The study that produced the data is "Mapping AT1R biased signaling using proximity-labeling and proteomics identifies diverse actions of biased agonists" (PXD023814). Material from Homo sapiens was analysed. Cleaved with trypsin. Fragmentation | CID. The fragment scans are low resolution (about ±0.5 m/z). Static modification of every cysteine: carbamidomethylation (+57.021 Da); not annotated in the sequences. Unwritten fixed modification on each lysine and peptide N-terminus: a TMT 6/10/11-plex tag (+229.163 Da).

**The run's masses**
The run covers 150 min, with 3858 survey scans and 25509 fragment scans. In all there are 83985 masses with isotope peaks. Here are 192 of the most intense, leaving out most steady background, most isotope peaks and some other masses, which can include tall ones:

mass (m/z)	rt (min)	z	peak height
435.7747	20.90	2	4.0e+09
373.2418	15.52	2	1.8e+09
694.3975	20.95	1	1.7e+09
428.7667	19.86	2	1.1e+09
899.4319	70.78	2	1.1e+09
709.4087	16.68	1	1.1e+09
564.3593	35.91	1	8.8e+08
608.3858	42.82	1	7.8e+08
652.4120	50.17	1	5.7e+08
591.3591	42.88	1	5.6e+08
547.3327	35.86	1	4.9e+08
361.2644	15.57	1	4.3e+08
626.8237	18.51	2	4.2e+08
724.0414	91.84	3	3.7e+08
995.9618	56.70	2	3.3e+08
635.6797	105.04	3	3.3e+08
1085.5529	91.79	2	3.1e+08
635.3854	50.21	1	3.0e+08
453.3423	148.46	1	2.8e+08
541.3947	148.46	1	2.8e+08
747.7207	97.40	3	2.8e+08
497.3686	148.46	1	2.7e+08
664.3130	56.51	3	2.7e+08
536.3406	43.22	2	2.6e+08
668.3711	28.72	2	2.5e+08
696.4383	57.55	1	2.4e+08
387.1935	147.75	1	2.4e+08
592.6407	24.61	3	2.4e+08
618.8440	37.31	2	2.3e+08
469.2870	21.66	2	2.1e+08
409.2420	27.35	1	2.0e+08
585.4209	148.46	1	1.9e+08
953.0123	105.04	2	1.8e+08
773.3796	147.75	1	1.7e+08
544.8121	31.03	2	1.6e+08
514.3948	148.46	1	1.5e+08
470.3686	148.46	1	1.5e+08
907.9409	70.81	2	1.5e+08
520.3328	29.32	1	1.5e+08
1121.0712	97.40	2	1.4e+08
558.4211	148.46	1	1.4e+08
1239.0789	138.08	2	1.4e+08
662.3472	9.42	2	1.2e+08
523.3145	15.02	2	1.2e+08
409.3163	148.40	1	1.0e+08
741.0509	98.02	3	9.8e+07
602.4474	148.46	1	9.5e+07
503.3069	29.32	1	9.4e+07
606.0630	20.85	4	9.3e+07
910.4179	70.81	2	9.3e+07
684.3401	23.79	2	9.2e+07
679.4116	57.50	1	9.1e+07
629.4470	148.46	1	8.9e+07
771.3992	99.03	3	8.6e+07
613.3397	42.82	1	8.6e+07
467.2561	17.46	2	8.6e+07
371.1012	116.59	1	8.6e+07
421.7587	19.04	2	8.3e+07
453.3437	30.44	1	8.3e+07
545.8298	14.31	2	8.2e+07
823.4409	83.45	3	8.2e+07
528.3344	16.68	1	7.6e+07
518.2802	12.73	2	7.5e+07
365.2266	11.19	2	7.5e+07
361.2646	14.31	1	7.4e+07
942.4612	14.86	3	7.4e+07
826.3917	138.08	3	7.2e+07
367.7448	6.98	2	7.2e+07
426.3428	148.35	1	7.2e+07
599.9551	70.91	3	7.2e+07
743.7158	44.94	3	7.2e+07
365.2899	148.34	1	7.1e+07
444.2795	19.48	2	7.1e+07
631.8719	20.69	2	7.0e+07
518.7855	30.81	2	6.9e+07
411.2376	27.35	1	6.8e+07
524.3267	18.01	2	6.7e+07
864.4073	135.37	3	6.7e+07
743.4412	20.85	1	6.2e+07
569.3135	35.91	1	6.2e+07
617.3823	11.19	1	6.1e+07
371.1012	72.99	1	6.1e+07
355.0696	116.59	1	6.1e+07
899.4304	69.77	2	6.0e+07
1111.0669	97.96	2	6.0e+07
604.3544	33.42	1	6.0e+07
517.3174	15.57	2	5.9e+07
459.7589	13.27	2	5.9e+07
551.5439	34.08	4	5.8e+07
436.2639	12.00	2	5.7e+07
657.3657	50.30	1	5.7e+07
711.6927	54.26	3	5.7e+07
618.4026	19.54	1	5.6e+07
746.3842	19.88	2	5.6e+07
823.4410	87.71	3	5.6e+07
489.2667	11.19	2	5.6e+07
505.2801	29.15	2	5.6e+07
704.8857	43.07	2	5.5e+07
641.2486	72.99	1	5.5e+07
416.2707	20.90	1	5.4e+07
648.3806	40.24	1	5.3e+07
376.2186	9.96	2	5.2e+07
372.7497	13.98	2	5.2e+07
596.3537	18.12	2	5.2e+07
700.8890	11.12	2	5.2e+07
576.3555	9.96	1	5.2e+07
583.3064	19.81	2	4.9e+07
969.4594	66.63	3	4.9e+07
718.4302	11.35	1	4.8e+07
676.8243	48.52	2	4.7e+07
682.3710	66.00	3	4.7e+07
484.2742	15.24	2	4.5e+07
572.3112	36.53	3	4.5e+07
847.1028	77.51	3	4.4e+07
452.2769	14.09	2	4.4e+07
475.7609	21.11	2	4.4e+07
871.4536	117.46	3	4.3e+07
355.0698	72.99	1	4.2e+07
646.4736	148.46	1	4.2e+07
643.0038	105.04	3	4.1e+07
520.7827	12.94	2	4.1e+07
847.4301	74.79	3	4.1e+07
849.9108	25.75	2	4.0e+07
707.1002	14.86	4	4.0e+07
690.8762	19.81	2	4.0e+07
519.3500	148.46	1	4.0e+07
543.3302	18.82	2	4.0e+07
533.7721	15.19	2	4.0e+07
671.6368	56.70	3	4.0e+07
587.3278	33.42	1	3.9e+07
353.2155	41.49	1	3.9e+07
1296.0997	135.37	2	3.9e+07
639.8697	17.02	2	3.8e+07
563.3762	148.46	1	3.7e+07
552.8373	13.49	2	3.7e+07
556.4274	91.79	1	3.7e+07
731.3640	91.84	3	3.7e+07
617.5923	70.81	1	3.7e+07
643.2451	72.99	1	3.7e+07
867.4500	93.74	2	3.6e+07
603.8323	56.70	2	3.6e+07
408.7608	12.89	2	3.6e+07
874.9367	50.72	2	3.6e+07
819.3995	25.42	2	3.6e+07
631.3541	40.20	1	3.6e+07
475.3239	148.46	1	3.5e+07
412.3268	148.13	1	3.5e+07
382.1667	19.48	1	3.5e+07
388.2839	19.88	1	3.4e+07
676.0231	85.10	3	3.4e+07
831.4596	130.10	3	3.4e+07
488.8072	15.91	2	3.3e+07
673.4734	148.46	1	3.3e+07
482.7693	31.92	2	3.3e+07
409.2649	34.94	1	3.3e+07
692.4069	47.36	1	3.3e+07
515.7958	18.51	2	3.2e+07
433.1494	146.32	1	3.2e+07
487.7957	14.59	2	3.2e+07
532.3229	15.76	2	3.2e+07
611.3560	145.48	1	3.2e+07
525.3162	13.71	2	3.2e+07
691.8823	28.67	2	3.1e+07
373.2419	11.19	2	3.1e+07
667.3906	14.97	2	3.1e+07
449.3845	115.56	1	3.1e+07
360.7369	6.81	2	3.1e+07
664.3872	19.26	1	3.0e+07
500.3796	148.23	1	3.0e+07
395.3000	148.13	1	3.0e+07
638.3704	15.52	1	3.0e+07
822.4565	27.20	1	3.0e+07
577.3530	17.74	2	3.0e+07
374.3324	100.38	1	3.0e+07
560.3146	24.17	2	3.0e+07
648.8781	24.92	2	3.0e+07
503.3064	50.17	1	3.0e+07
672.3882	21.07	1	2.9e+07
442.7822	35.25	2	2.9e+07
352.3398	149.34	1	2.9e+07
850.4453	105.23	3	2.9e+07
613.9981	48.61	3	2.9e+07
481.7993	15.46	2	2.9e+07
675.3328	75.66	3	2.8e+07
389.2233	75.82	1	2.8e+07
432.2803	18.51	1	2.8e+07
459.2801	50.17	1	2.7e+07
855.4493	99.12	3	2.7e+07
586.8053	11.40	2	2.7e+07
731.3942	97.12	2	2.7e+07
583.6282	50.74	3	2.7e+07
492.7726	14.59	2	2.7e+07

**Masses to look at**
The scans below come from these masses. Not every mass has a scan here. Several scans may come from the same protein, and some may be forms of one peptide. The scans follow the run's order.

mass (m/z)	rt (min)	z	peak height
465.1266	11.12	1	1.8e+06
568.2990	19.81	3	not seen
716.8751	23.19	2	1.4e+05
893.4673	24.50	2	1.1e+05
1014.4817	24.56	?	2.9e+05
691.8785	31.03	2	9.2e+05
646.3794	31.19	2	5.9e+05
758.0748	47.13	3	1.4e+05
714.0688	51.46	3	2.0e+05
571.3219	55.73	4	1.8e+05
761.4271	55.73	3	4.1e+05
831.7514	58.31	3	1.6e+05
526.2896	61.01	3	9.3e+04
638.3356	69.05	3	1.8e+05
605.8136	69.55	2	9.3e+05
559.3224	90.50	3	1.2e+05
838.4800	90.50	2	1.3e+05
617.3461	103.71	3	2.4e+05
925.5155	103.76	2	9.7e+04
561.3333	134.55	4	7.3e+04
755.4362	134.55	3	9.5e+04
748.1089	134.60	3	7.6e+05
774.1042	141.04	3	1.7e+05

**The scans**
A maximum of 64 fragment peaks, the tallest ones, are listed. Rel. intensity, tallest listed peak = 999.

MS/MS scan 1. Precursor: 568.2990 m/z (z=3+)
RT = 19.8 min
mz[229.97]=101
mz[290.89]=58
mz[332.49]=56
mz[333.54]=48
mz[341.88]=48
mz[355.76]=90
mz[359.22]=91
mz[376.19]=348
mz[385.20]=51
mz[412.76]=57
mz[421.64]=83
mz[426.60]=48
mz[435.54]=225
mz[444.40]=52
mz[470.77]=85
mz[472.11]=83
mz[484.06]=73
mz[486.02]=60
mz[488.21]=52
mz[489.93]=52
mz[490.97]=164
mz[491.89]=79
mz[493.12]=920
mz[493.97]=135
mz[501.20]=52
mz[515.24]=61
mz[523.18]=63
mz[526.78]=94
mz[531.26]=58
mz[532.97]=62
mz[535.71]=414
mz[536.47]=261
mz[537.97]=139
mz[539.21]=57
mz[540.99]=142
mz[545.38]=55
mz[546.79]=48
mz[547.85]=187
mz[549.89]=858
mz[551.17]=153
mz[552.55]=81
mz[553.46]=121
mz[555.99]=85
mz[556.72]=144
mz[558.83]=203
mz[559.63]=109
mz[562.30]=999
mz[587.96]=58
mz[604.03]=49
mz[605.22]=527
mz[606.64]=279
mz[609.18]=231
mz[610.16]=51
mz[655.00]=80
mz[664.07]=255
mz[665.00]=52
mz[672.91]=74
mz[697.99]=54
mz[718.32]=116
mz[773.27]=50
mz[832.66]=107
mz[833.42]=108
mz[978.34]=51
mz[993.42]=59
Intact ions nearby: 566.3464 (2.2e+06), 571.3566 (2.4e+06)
Fragment ions: 376.19 = y1; 605.22 = y3; 718.32 = y4; 833.42 = y5; 993.42 = y6; 547.85 = y7²⁺; 672.91 = y9²⁺; 472.11 = b2; 609.18 = b3; 355.76 = b4²⁺; 435.54 = b5²⁺; 493.12 = b6²⁺; 549.89 = b7²⁺; 606.64 = b8²⁺; 426.60 = b5-H2O²⁺; 359.22 = b1 or y1-NH3; 562.30 = precursor-H2O³⁺; 610.16 = b3 iso1
Leading candidate: ELHTCDINDK (firm)
Source protein: DBH-like monooxygenase protein 1 (MOXD1, Q6UVY6)

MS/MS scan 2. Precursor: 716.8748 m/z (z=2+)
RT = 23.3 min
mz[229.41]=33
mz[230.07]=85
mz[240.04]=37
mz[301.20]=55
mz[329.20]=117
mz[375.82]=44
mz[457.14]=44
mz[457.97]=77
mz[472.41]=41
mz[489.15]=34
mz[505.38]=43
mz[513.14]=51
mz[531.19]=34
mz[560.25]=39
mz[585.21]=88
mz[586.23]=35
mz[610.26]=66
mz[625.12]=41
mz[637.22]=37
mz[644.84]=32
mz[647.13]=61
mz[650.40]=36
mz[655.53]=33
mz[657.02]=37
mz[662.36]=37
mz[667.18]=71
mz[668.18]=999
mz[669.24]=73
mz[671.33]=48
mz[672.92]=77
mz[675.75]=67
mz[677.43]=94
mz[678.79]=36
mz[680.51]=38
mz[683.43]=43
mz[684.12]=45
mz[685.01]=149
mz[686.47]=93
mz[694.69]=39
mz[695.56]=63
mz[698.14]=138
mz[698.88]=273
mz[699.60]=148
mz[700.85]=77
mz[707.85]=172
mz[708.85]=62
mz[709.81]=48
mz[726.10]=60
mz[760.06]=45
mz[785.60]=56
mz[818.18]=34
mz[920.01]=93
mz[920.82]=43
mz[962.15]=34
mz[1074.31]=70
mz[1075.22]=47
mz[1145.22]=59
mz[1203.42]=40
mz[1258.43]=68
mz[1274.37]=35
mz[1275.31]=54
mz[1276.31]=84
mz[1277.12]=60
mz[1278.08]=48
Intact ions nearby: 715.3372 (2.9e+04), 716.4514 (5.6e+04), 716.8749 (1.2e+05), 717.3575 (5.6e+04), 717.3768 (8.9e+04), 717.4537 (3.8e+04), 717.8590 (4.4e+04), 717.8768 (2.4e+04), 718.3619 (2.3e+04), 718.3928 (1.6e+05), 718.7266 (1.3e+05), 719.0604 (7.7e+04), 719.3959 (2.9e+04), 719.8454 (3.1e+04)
Fragment ions: 513.14 = y5; 1074.31 = y10; 647.13 = b4; 1258.43 = b10; 707.85 = precursor-H2O²⁺; 1075.22 = y10 iso1
Leading candidate: ESNSLCPAGIR (fair)
Source protein: Ubiquitin carboxyl-terminal hydrolase 24 (USP24, Q9UPU5), if the peptide is right

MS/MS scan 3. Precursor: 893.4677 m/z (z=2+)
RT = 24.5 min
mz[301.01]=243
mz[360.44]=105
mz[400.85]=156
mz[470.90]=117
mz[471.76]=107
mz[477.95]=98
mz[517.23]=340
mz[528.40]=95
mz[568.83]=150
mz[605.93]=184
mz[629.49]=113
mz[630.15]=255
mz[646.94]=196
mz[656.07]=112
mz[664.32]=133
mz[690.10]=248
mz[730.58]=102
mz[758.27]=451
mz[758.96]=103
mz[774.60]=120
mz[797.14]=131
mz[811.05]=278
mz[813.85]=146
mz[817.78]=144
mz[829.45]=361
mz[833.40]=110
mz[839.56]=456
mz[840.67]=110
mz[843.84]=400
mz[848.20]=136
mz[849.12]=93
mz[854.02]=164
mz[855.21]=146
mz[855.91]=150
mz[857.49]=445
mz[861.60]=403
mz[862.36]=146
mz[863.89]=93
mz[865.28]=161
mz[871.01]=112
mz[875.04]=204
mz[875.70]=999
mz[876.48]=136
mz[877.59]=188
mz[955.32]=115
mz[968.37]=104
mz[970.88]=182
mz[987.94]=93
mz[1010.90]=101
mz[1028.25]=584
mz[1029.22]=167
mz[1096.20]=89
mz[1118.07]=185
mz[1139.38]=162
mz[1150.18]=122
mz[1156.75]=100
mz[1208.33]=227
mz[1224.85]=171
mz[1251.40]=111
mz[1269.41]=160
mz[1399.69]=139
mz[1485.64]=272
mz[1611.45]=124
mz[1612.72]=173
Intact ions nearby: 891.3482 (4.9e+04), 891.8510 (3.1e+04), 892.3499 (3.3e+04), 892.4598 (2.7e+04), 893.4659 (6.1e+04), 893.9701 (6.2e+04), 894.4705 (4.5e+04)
Fragment ions: 690.10 = y6; 1028.25 = y9; 1269.41 = y11; 1485.64 = y13; 301.01 = b1; 517.23 = b3; 630.15 = b4; 758.27 = b5; 968.37 = b7; 1139.38 = y10-NH3; 1029.22 = y9 iso1
Leading candidate: ASEIQPLQGTNENR (firm)
Source protein: Major facilitator superfamily domain-containing protein 6 (MFSD6, Q6ZSS7)

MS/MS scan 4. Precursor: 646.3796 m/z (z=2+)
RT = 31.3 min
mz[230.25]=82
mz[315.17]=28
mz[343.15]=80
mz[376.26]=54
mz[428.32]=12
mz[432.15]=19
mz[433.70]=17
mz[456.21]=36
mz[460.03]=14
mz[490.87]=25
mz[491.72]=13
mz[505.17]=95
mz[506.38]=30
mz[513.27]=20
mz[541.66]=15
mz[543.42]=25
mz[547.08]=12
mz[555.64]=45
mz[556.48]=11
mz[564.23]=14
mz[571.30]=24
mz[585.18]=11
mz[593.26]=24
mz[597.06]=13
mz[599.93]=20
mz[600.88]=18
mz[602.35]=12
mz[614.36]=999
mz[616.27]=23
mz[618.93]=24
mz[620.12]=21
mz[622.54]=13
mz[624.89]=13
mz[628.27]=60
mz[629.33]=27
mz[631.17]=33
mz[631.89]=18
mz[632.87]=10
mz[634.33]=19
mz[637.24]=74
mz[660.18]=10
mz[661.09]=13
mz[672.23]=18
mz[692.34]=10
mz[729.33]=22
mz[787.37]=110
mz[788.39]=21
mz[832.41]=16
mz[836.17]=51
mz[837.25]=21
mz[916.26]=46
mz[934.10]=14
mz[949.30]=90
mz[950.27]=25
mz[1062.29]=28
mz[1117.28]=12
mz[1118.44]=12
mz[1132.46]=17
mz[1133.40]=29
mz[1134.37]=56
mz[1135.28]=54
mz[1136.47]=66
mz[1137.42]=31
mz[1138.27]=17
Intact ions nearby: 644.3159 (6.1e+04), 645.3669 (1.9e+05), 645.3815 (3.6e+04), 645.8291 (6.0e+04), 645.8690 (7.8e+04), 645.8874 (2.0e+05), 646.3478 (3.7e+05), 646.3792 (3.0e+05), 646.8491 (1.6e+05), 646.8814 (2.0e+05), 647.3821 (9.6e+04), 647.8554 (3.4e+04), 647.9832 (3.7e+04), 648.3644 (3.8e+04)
Fragment ions: 376.26 = y1; 505.17 = y2; 836.17 = y5; 949.30 = y6; 343.15 = b1; 456.21 = b2; 543.42 = b3; 787.37 = b5; 916.26 = b6; 315.17 = a1; 637.24 = precursor-H2O²⁺; 788.39 = b5 iso1; 837.25 = y5 iso1; 950.27 = y6 iso1
Leading candidate: IISEDEK (firm)
Source protein: Serine/threonine-protein kinase 10 (STK10, O94804)

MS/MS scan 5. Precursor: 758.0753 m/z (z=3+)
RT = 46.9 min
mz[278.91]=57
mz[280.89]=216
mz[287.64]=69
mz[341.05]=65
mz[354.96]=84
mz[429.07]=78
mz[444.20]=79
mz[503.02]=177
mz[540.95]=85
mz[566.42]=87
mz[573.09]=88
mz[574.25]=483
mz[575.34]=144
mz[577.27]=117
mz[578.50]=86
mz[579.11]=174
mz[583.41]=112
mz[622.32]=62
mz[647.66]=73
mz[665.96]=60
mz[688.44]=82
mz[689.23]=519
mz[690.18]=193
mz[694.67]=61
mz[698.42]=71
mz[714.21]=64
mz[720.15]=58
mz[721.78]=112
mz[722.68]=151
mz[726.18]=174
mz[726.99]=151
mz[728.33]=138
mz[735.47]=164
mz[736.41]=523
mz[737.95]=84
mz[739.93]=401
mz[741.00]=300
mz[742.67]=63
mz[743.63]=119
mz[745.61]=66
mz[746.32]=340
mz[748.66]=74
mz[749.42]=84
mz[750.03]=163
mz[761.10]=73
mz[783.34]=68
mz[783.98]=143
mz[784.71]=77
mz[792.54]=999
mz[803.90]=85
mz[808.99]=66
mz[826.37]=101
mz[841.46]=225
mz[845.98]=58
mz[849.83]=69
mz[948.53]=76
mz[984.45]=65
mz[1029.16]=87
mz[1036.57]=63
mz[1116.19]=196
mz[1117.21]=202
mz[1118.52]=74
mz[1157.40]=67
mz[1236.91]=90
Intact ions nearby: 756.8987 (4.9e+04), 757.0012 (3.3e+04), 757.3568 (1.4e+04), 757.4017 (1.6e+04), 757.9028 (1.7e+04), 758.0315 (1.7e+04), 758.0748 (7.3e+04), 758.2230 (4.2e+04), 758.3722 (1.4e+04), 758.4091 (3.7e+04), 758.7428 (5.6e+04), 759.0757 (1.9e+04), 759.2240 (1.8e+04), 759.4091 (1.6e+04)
Fragment ions: 574.25 = y3; 287.64 = y3²⁺; 689.23 = y4; 579.11 = y8²⁺; 622.32 = y9²⁺; 665.96 = y10²⁺; 722.68 = y11²⁺; 444.20 = b2; 540.95 = b3; 1029.16 = b8; 1116.19 = b9; 735.47 = b12²⁺; 792.54 = b13²⁺; 849.83 = b14²⁺; 783.34 = b13-H2O²⁺; 575.34 = y3 iso1; 690.18 = y4 iso1
Leading candidate: TLPEGTNSSPQEIDPTK (firm)
Source protein: Transmembrane 9 superfamily member 4 (TM9SF4, Q92544)

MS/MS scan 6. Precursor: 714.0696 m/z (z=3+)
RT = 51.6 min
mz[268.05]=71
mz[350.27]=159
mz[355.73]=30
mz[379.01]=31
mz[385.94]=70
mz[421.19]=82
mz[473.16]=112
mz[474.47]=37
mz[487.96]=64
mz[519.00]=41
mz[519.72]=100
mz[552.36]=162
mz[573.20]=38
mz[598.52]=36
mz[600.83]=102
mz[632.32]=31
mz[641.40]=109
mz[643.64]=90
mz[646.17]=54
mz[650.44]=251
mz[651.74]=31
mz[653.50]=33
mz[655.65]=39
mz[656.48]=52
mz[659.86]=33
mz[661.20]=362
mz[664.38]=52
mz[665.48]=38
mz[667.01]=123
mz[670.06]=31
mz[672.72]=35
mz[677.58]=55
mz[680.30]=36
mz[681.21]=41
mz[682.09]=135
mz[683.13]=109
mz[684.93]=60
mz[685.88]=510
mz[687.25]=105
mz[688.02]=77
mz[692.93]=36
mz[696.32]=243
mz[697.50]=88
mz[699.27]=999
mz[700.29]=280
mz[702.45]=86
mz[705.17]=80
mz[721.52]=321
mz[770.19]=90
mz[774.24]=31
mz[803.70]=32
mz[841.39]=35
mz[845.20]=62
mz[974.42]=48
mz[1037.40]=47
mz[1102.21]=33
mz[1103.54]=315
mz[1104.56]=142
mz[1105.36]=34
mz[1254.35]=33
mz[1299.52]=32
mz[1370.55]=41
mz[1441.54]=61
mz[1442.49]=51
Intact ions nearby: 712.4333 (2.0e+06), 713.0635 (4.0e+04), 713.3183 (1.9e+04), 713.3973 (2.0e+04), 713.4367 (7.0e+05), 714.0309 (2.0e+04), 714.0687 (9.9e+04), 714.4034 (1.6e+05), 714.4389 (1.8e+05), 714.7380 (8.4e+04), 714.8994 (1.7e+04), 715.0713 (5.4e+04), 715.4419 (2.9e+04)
Fragment ions: 473.16 = y2; 699.27 = y4; 350.27 = y4²⁺; 770.19 = y5; 841.39 = y6; 421.19 = y6²⁺; 1037.40 = y8; 519.72 = y8²⁺; 646.17 = b4; 845.20 = b6; 974.42 = b7; 1103.54 = b8; 552.36 = b8²⁺; 600.83 = b9²⁺; 1299.52 = b10; 650.44 = b10²⁺; 1370.55 = b11; 685.88 = b11²⁺; 1441.54 = b12; 721.52 = b12²⁺; 681.21 = y4-H2O; 641.40 = b10-H2O²⁺; 700.29 = y4 iso1; 1104.56 = b8 iso1; 1442.49 = b12 iso1
Leading candidate: TTTLAQEEPVAAPEPK (firm)
Source protein: Serine/arginine repetitive matrix protein 1 (SRRM1, Q8IYB3)

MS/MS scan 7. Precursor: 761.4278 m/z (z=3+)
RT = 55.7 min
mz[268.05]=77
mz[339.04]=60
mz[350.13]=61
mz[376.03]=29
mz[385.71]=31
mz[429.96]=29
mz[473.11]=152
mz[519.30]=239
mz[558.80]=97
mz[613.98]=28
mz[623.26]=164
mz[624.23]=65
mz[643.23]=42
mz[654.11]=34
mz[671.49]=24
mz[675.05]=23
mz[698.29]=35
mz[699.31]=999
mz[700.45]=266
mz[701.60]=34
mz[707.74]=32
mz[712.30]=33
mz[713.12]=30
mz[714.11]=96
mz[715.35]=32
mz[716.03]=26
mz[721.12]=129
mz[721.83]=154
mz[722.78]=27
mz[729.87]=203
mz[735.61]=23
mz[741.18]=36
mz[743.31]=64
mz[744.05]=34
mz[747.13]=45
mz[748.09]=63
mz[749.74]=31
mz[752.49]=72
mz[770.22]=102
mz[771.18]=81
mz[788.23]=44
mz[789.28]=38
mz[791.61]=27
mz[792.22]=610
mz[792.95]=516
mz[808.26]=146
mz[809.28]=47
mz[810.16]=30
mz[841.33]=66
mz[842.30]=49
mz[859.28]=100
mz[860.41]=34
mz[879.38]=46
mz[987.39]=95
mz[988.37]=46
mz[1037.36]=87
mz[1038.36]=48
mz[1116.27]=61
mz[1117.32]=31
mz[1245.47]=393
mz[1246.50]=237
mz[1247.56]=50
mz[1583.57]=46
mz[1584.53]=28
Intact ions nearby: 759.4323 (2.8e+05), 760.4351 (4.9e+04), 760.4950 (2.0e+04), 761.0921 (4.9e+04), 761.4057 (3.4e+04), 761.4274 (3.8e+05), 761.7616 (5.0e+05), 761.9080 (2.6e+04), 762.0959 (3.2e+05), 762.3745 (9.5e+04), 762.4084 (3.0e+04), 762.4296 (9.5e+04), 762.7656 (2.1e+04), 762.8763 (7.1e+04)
Relative to scan 6, the neutral mass is about 142.07 Da heavier. The peaks in common include that scan's y4, y4²⁺, y5, y8 and y8²⁺. Shifted by that mass, divided by the ion's charge: that scan's b4 to 788.23 (b6 here), b6 to 987.39 (b8 here), b7 to 1116.27 (b9 here), b8 to 1245.47 (b10 here), b8²⁺ to 623.26 (b10²⁺ here).
Fragment ions: 376.03 = y1; 699.31 = y4; 350.13 = y4²⁺; 770.22 = y5; 1037.36 = y8; 519.30 = y8²⁺; 675.05 = b5; 788.23 = b6; 859.28 = b7; 987.39 = b8; 1116.27 = b9; 558.80 = b9²⁺; 1245.47 = b10; 623.26 = b10²⁺; 721.83 = b12²⁺; 1583.57 = b14; 792.22 = b14²⁺; 473.11 = y2 or b3; 700.45 = y4 iso1; 860.41 = b7 iso1; 988.37 = b8 iso1; 1038.36 = y8 iso1; 1117.32 = b9 iso1; 1246.50 = b10 iso1; 1584.53 = b14 iso1
Leading candidate: AATTTLAQEEPVAAPEPK (firm)
Source protein: Serine/arginine repetitive matrix protein 1 (SRRM1, Q8IYB3)

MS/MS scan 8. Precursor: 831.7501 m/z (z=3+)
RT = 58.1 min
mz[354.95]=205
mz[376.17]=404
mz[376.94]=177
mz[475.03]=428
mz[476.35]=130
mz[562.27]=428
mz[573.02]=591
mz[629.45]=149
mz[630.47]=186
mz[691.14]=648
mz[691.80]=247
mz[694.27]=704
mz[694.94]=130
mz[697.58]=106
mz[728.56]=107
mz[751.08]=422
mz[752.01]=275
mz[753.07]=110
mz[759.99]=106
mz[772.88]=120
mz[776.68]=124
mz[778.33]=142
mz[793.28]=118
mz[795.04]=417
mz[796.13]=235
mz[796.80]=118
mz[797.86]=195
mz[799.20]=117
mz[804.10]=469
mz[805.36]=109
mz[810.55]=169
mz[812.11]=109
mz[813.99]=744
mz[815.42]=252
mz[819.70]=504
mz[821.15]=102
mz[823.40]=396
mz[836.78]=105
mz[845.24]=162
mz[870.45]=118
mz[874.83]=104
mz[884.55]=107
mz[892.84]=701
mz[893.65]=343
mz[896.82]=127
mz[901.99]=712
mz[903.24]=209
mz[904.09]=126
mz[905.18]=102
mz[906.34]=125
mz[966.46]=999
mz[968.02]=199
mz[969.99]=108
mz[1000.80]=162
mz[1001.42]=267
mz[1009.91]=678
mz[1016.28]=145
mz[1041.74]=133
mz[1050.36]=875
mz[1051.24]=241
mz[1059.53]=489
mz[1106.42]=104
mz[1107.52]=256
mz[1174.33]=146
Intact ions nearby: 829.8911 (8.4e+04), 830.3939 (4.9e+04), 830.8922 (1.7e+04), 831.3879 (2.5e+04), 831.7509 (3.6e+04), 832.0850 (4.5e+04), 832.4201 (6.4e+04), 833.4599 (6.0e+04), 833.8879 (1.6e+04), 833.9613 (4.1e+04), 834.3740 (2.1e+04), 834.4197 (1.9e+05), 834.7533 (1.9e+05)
Fragment ions: 376.17 = y1; 475.03 = y2; 562.27 = y3; 691.14 = y4; 804.10 = y5; 1106.42 = y8; 1016.28 = b6; 573.02 = b7²⁺; 694.27 = b9²⁺; 751.08 = b10²⁺; 795.04 = b11²⁺; 845.24 = b12²⁺; 901.99 = b13²⁺; 966.46 = b14²⁺; 1009.91 = b15²⁺; 1059.53 = b16²⁺
Leading candidate: SCHECLELENSTIESVK (firm)
Source protein: Biotin--protein ligase (HLCS, P50747)

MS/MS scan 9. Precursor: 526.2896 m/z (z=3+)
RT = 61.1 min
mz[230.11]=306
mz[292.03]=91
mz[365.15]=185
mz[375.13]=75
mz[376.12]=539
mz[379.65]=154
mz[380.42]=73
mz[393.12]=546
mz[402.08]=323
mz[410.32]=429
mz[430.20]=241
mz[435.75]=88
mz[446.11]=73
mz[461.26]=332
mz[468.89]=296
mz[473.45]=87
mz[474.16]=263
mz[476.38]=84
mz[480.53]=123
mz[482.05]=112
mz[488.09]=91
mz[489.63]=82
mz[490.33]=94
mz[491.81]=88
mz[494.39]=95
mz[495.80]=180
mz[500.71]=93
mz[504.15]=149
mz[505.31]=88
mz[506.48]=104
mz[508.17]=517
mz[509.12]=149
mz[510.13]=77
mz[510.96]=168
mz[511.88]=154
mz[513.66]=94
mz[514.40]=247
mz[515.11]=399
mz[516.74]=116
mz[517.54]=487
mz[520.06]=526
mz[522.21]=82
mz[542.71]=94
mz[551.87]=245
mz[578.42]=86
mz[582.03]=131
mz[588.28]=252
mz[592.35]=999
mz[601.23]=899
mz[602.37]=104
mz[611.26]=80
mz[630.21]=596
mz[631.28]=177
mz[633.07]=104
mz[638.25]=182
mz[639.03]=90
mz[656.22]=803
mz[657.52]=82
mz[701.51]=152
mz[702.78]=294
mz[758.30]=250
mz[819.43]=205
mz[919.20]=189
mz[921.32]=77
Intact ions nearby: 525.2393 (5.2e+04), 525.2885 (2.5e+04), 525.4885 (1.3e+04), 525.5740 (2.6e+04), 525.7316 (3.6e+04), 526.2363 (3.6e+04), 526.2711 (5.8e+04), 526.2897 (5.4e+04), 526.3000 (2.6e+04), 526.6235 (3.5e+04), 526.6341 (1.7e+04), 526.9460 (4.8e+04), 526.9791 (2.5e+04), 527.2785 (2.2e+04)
Fragment ions: 402.08 = y3; 515.11 = y4; 630.21 = y5; 758.30 = y6; 379.65 = y6²⁺; 921.32 = y7; 461.26 = y7²⁺; 430.20 = b2; 656.22 = b4; 410.32 = b5²⁺; 474.16 = b6²⁺; 588.28 = b8²⁺; 638.25 = b4-H2O; 520.06 = precursor-H2O³⁺; 631.28 = y5 iso1
Leading candidate: SIPEYQDINLR (firm)
Source protein: Biotin--protein ligase (HLCS, P50747)

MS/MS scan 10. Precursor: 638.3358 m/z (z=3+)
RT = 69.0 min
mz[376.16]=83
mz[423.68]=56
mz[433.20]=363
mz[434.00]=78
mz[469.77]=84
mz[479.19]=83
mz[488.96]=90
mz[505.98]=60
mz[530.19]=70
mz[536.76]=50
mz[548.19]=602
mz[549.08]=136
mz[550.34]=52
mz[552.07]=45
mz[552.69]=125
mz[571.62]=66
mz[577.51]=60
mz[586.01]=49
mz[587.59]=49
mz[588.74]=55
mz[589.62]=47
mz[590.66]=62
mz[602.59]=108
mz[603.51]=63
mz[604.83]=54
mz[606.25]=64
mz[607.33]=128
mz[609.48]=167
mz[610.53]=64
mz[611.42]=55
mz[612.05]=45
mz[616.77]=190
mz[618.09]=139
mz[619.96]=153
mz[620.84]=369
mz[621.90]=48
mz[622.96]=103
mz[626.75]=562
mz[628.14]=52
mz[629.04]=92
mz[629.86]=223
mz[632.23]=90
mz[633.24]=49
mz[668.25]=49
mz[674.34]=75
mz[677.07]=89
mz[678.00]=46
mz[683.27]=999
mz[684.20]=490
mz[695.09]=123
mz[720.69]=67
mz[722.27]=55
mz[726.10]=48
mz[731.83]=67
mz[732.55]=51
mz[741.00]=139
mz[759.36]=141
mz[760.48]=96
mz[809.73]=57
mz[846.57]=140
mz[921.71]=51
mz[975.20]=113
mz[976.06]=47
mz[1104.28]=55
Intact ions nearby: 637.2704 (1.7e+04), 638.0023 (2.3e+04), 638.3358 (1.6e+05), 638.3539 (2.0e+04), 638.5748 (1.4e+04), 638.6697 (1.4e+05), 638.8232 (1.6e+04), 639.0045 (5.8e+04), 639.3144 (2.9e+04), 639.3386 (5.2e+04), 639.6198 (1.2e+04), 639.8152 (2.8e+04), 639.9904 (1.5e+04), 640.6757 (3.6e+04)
Fragment ions: 376.16 = y1; 433.20 = y2; 548.19 = y3; 695.09 = y4; 469.77 = y6²⁺; 759.36 = b5; 846.57 = b6; 423.68 = b6²⁺; 552.69 = b8²⁺; 683.27 = b10²⁺; 741.00 = b11²⁺; 530.19 = y3-H2O; 479.19 = b7-H2O²⁺; 632.23 = precursor-H2O³⁺; 434.00 = y2 iso1; 549.08 = y3 iso1
Leading candidate: SLSELSEENFDGK (firm)
Source protein: Protein transport protein Sec16A (SEC16A, O15027)

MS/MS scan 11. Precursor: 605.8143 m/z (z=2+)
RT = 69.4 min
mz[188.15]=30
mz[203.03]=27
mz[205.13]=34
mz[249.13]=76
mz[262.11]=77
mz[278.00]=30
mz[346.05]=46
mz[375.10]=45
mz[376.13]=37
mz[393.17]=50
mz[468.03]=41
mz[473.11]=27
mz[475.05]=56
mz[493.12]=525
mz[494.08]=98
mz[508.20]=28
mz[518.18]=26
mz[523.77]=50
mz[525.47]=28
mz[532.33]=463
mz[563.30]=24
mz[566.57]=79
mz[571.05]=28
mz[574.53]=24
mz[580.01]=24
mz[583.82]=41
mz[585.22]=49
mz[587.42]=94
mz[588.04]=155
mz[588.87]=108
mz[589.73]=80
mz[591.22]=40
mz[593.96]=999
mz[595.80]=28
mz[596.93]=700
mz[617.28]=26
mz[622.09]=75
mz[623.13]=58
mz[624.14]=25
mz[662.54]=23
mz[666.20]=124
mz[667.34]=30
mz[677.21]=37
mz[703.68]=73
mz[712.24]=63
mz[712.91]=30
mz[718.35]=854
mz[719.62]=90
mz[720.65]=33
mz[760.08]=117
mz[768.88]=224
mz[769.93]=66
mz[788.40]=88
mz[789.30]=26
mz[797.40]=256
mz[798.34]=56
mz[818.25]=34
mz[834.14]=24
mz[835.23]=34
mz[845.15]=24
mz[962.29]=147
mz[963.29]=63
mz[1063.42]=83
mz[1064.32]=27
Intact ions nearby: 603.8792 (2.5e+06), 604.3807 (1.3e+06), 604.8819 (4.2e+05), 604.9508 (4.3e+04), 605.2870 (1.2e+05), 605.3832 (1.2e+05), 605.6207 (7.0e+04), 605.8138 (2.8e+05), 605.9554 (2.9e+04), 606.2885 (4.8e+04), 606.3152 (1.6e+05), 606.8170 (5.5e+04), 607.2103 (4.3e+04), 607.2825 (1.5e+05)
Fragment ions: nothing assigned
Leading candidate: not identified

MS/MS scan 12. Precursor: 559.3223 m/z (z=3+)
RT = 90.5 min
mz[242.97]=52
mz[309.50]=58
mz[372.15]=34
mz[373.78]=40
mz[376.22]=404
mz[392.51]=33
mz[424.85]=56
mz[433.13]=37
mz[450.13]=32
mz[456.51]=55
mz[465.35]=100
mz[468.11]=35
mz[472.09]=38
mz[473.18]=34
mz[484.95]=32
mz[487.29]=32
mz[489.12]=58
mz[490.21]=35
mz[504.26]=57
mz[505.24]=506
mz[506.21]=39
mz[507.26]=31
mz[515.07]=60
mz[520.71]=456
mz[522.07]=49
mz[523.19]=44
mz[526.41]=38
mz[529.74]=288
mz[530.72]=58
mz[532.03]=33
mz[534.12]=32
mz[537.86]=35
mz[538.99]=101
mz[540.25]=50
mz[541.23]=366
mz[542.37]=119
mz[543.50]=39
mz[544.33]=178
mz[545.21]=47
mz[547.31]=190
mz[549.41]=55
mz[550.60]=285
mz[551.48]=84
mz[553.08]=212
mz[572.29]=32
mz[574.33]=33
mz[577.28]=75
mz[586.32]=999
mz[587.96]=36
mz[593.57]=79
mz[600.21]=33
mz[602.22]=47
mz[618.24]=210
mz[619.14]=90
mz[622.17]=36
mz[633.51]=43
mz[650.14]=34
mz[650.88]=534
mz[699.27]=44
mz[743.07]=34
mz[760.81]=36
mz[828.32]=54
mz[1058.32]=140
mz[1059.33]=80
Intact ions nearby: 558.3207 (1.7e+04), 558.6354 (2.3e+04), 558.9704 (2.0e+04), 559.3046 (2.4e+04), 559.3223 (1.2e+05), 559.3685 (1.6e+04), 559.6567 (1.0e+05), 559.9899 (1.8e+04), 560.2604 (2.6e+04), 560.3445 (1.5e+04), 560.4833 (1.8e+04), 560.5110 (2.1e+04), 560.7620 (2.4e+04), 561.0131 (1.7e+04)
Fragment ions: 376.22 = y1; 505.24 = y2; 618.24 = y3; 424.85 = y5²⁺; 699.27 = b4; 828.32 = b5; 465.35 = b6²⁺; 529.74 = b7²⁺; 650.88 = b9²⁺; 487.29 = y2-H2O; 520.71 = b7-H2O²⁺; 586.32 = b3 or b8²⁺; 506.21 = y2 iso1; 619.14 = y3 iso1
Leading candidate: IQDLETELEK (firm)
Source protein: Hyaluronan mediated motility receptor (HMMR, O75330)

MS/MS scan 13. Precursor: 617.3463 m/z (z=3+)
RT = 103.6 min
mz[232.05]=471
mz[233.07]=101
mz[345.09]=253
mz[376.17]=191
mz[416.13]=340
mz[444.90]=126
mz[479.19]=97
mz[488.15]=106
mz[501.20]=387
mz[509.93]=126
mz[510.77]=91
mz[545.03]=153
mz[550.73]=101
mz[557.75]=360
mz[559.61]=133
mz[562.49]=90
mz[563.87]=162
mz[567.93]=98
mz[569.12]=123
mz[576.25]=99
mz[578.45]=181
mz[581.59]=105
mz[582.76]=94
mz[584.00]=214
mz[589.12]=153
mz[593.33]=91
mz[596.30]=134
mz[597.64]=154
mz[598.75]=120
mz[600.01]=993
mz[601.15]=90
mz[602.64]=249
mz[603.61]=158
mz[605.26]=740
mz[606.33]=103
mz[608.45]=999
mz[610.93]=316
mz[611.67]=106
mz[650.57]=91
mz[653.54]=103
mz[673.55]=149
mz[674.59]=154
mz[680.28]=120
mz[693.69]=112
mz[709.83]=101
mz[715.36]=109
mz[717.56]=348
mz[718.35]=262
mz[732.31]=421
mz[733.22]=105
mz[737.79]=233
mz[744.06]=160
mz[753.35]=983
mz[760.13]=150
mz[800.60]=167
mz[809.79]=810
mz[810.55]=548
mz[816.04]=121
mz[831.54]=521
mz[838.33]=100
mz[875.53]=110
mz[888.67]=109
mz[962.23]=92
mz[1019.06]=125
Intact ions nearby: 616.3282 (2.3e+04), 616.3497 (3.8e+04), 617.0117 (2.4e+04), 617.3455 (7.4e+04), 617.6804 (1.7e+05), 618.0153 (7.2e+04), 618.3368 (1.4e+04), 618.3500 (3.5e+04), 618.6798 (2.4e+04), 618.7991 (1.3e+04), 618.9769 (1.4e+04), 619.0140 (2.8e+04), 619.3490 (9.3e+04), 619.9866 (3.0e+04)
Fragment ions: 232.05 = y2; 345.09 = y3; 416.13 = y4; 559.61 = y11²⁺; 732.31 = b4; 831.54 = b5; 488.15 = b7²⁺; 653.54 = b10²⁺; 717.56 = b11²⁺; 753.35 = b12²⁺; 809.79 = b13²⁺; 838.33 = b14²⁺; 733.22 = b4 iso1
Leading candidate: ILLYVGSDSQEALGR (firm)
Source protein: Biotin--protein ligase (HLCS, P50747)

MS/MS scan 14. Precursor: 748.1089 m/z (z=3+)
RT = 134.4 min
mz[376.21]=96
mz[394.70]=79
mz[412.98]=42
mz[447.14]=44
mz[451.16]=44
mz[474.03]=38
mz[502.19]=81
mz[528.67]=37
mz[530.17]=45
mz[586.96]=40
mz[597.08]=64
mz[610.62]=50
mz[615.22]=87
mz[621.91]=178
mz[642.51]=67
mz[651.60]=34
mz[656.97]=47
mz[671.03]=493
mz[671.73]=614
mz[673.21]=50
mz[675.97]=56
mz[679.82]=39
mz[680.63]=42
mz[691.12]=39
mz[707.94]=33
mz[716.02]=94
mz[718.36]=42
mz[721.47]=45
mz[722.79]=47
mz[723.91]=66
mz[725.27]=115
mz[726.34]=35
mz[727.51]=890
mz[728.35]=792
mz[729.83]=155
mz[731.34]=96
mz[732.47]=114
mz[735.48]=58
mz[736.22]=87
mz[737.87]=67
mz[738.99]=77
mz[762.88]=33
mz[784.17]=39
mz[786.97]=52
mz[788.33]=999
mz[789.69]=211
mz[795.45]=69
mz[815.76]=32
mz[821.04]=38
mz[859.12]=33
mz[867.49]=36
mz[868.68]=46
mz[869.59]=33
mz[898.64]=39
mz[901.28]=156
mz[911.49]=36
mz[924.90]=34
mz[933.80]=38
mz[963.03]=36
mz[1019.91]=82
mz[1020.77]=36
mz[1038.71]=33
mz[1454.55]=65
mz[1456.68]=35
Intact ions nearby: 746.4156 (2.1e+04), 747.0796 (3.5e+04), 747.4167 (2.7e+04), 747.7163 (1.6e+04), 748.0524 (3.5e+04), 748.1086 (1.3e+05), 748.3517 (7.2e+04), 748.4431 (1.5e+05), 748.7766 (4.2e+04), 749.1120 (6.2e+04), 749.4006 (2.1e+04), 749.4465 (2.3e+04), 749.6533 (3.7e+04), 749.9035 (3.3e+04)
Fragment ions: 376.21 = y1; 447.14 = y2; 691.12 = y4; 788.33 = y5; 901.28 = y6; 451.16 = y6²⁺; 725.27 = b5; 528.67 = b8²⁺; 621.91 = b10²⁺; 671.73 = b11²⁺; 1454.55 = b12; 727.51 = b12²⁺; 933.80 = b16²⁺; 673.21 = y4-H2O; 726.34 = b5 iso1
Leading candidate: ALIVVPYAEGVIPDEAK (good)
Source protein: Serine/arginine-rich splicing factor 11 (SRSF11, Q05519)

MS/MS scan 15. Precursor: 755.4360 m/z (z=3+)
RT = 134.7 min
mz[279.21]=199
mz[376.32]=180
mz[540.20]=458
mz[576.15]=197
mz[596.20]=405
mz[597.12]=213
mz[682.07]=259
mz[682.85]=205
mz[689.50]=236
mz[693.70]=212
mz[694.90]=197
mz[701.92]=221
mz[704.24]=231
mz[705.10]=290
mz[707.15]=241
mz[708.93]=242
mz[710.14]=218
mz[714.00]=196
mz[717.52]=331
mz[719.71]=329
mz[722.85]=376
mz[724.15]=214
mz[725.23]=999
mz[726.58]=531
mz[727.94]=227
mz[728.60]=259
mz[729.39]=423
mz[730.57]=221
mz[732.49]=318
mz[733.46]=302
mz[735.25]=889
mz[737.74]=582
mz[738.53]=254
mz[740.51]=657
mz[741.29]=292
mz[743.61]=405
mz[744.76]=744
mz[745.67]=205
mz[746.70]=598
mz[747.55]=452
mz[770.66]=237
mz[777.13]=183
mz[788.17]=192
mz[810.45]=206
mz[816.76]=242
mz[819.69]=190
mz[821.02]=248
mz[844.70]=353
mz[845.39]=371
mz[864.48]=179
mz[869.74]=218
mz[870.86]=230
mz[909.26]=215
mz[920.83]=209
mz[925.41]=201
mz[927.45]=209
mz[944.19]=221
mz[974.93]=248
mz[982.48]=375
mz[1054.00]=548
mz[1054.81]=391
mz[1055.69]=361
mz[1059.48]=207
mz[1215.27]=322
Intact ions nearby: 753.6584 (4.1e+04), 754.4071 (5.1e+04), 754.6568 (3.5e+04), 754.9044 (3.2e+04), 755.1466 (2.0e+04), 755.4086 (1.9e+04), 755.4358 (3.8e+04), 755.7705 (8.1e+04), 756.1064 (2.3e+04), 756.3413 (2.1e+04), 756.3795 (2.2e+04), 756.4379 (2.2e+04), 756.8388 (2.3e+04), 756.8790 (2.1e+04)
Against scan 14, this peptide measures about 21.98 Da heavier. Recurring here: scan 14's b12²⁺ and y1. Shifted by that mass: scan 14's y5 to 810.45.
Fragment ions: 376.32 = y1; 576.15 = y3; 810.45 = y5; 540.20 = y8²⁺; 770.66 = y12²⁺; 869.74 = y14²⁺; 982.48 = y16²⁺; 727.94 = b12²⁺; 845.39 = b14²⁺
Leading candidate: ALIVVPYAEGVIPDEAK with a sodium ion in place of a proton (+21.982 Da) (unlocalised) (good)
Source protein: Serine/arginine-rich splicing factor 11 (SRSF11, Q05519)

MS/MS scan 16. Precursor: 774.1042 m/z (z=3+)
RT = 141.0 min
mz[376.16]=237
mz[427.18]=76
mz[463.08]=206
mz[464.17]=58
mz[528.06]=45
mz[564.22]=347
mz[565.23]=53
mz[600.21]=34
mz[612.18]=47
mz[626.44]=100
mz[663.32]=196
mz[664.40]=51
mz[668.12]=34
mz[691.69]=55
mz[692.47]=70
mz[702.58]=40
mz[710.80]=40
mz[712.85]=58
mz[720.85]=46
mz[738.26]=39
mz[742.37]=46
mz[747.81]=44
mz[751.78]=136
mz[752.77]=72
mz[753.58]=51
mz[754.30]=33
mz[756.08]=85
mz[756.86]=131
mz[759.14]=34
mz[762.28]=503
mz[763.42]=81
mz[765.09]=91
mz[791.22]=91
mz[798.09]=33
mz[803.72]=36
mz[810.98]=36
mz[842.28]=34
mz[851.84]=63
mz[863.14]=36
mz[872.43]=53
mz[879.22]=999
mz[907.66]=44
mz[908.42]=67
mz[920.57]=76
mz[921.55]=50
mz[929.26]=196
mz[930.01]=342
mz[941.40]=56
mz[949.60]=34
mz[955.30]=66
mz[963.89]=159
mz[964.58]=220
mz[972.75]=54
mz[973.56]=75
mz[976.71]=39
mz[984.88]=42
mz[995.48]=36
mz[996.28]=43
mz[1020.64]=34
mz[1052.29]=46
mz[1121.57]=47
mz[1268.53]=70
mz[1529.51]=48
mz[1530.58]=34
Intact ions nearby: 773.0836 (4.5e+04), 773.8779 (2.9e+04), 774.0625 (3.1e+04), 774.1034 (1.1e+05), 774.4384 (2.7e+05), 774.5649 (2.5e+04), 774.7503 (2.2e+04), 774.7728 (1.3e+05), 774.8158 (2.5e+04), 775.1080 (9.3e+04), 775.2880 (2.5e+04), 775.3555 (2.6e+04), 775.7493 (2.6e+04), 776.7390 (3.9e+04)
Fragment ions: 376.16 = y1; 463.08 = y2; 564.22 = y3; 663.32 = y4; 791.22 = y5; 995.48 = y7; 600.21 = y9²⁺; 612.18 = b4; 1121.57 = b9; 1268.53 = b10; 765.09 = b13²⁺; 879.22 = b15²⁺; 929.26 = b16²⁺; 963.89 = b17-H2O²⁺; 756.86 = b13-H2O²⁺ or b13-NH3²⁺; 464.17 = y2 iso1; 565.23 = y3 iso1; 664.40 = y4 iso1
Leading candidate: VLGLSSSFTFGGFQVTSK (firm)
Source protein: Biotin--protein ligase (HLCS, P50747)

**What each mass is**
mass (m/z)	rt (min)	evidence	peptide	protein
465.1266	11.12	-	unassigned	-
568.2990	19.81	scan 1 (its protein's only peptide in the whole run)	ELHTCDINDK	MOXD1 (rests on one peptide)
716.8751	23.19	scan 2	ESNSLCPAGIR (uncertain)	USP24, if the peptide is right
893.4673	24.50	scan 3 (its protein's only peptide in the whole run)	ASEIQPLQGTNENR	MFSD6 (rests on one peptide)
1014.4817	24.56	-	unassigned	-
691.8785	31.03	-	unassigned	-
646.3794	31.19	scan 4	IISEDEK	STK10
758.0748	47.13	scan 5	TLPEGTNSSPQEIDPTK	TM9SF4
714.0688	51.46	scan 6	TTTLAQEEPVAAPEPK	SRRM1
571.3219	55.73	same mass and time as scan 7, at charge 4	AATTTLAQEEPVAAPEPK	SRRM1
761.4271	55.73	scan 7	AATTTLAQEEPVAAPEPK	SRRM1
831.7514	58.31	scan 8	SCHECLELENSTIESVK	HLCS
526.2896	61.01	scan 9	SIPEYQDINLR	HLCS
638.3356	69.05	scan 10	SLSELSEENFDGK	SEC16A
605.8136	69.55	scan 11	unassigned	-
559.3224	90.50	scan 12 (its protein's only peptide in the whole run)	IQDLETELEK	HMMR (rests on one peptide)
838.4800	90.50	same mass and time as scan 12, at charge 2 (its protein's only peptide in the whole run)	IQDLETELEK	HMMR (rests on one peptide)
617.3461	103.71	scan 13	ILLYVGSDSQEALGR	HLCS
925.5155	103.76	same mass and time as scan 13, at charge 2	ILLYVGSDSQEALGR	HLCS
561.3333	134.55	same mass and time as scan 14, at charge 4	ALIVVPYAEGVIPDEAK	SRSF11
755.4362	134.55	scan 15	ALIVVPYAEGVIPDEAK and a sodium ion in place of a proton (+21.982 Da), position not fixed by the fragments	SRSF11
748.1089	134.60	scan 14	ALIVVPYAEGVIPDEAK	SRSF11
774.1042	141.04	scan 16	VLGLSSSFTFGGFQVTSK	HLCS

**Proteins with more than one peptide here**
- Scans 6 and 7: 2 peptides of Serine/arginine repetitive matrix protein 1 (SRRM1, Q8IYB3). These scans cover residues 852-869 of its 904 residues.
- Scans 8, 9, 13 and 16: 4 peptides of Biotin--protein ligase (HLCS, P50747). These scans cover residues 105-121, 164-178, 243-260 and 555-565 of its 726 residues.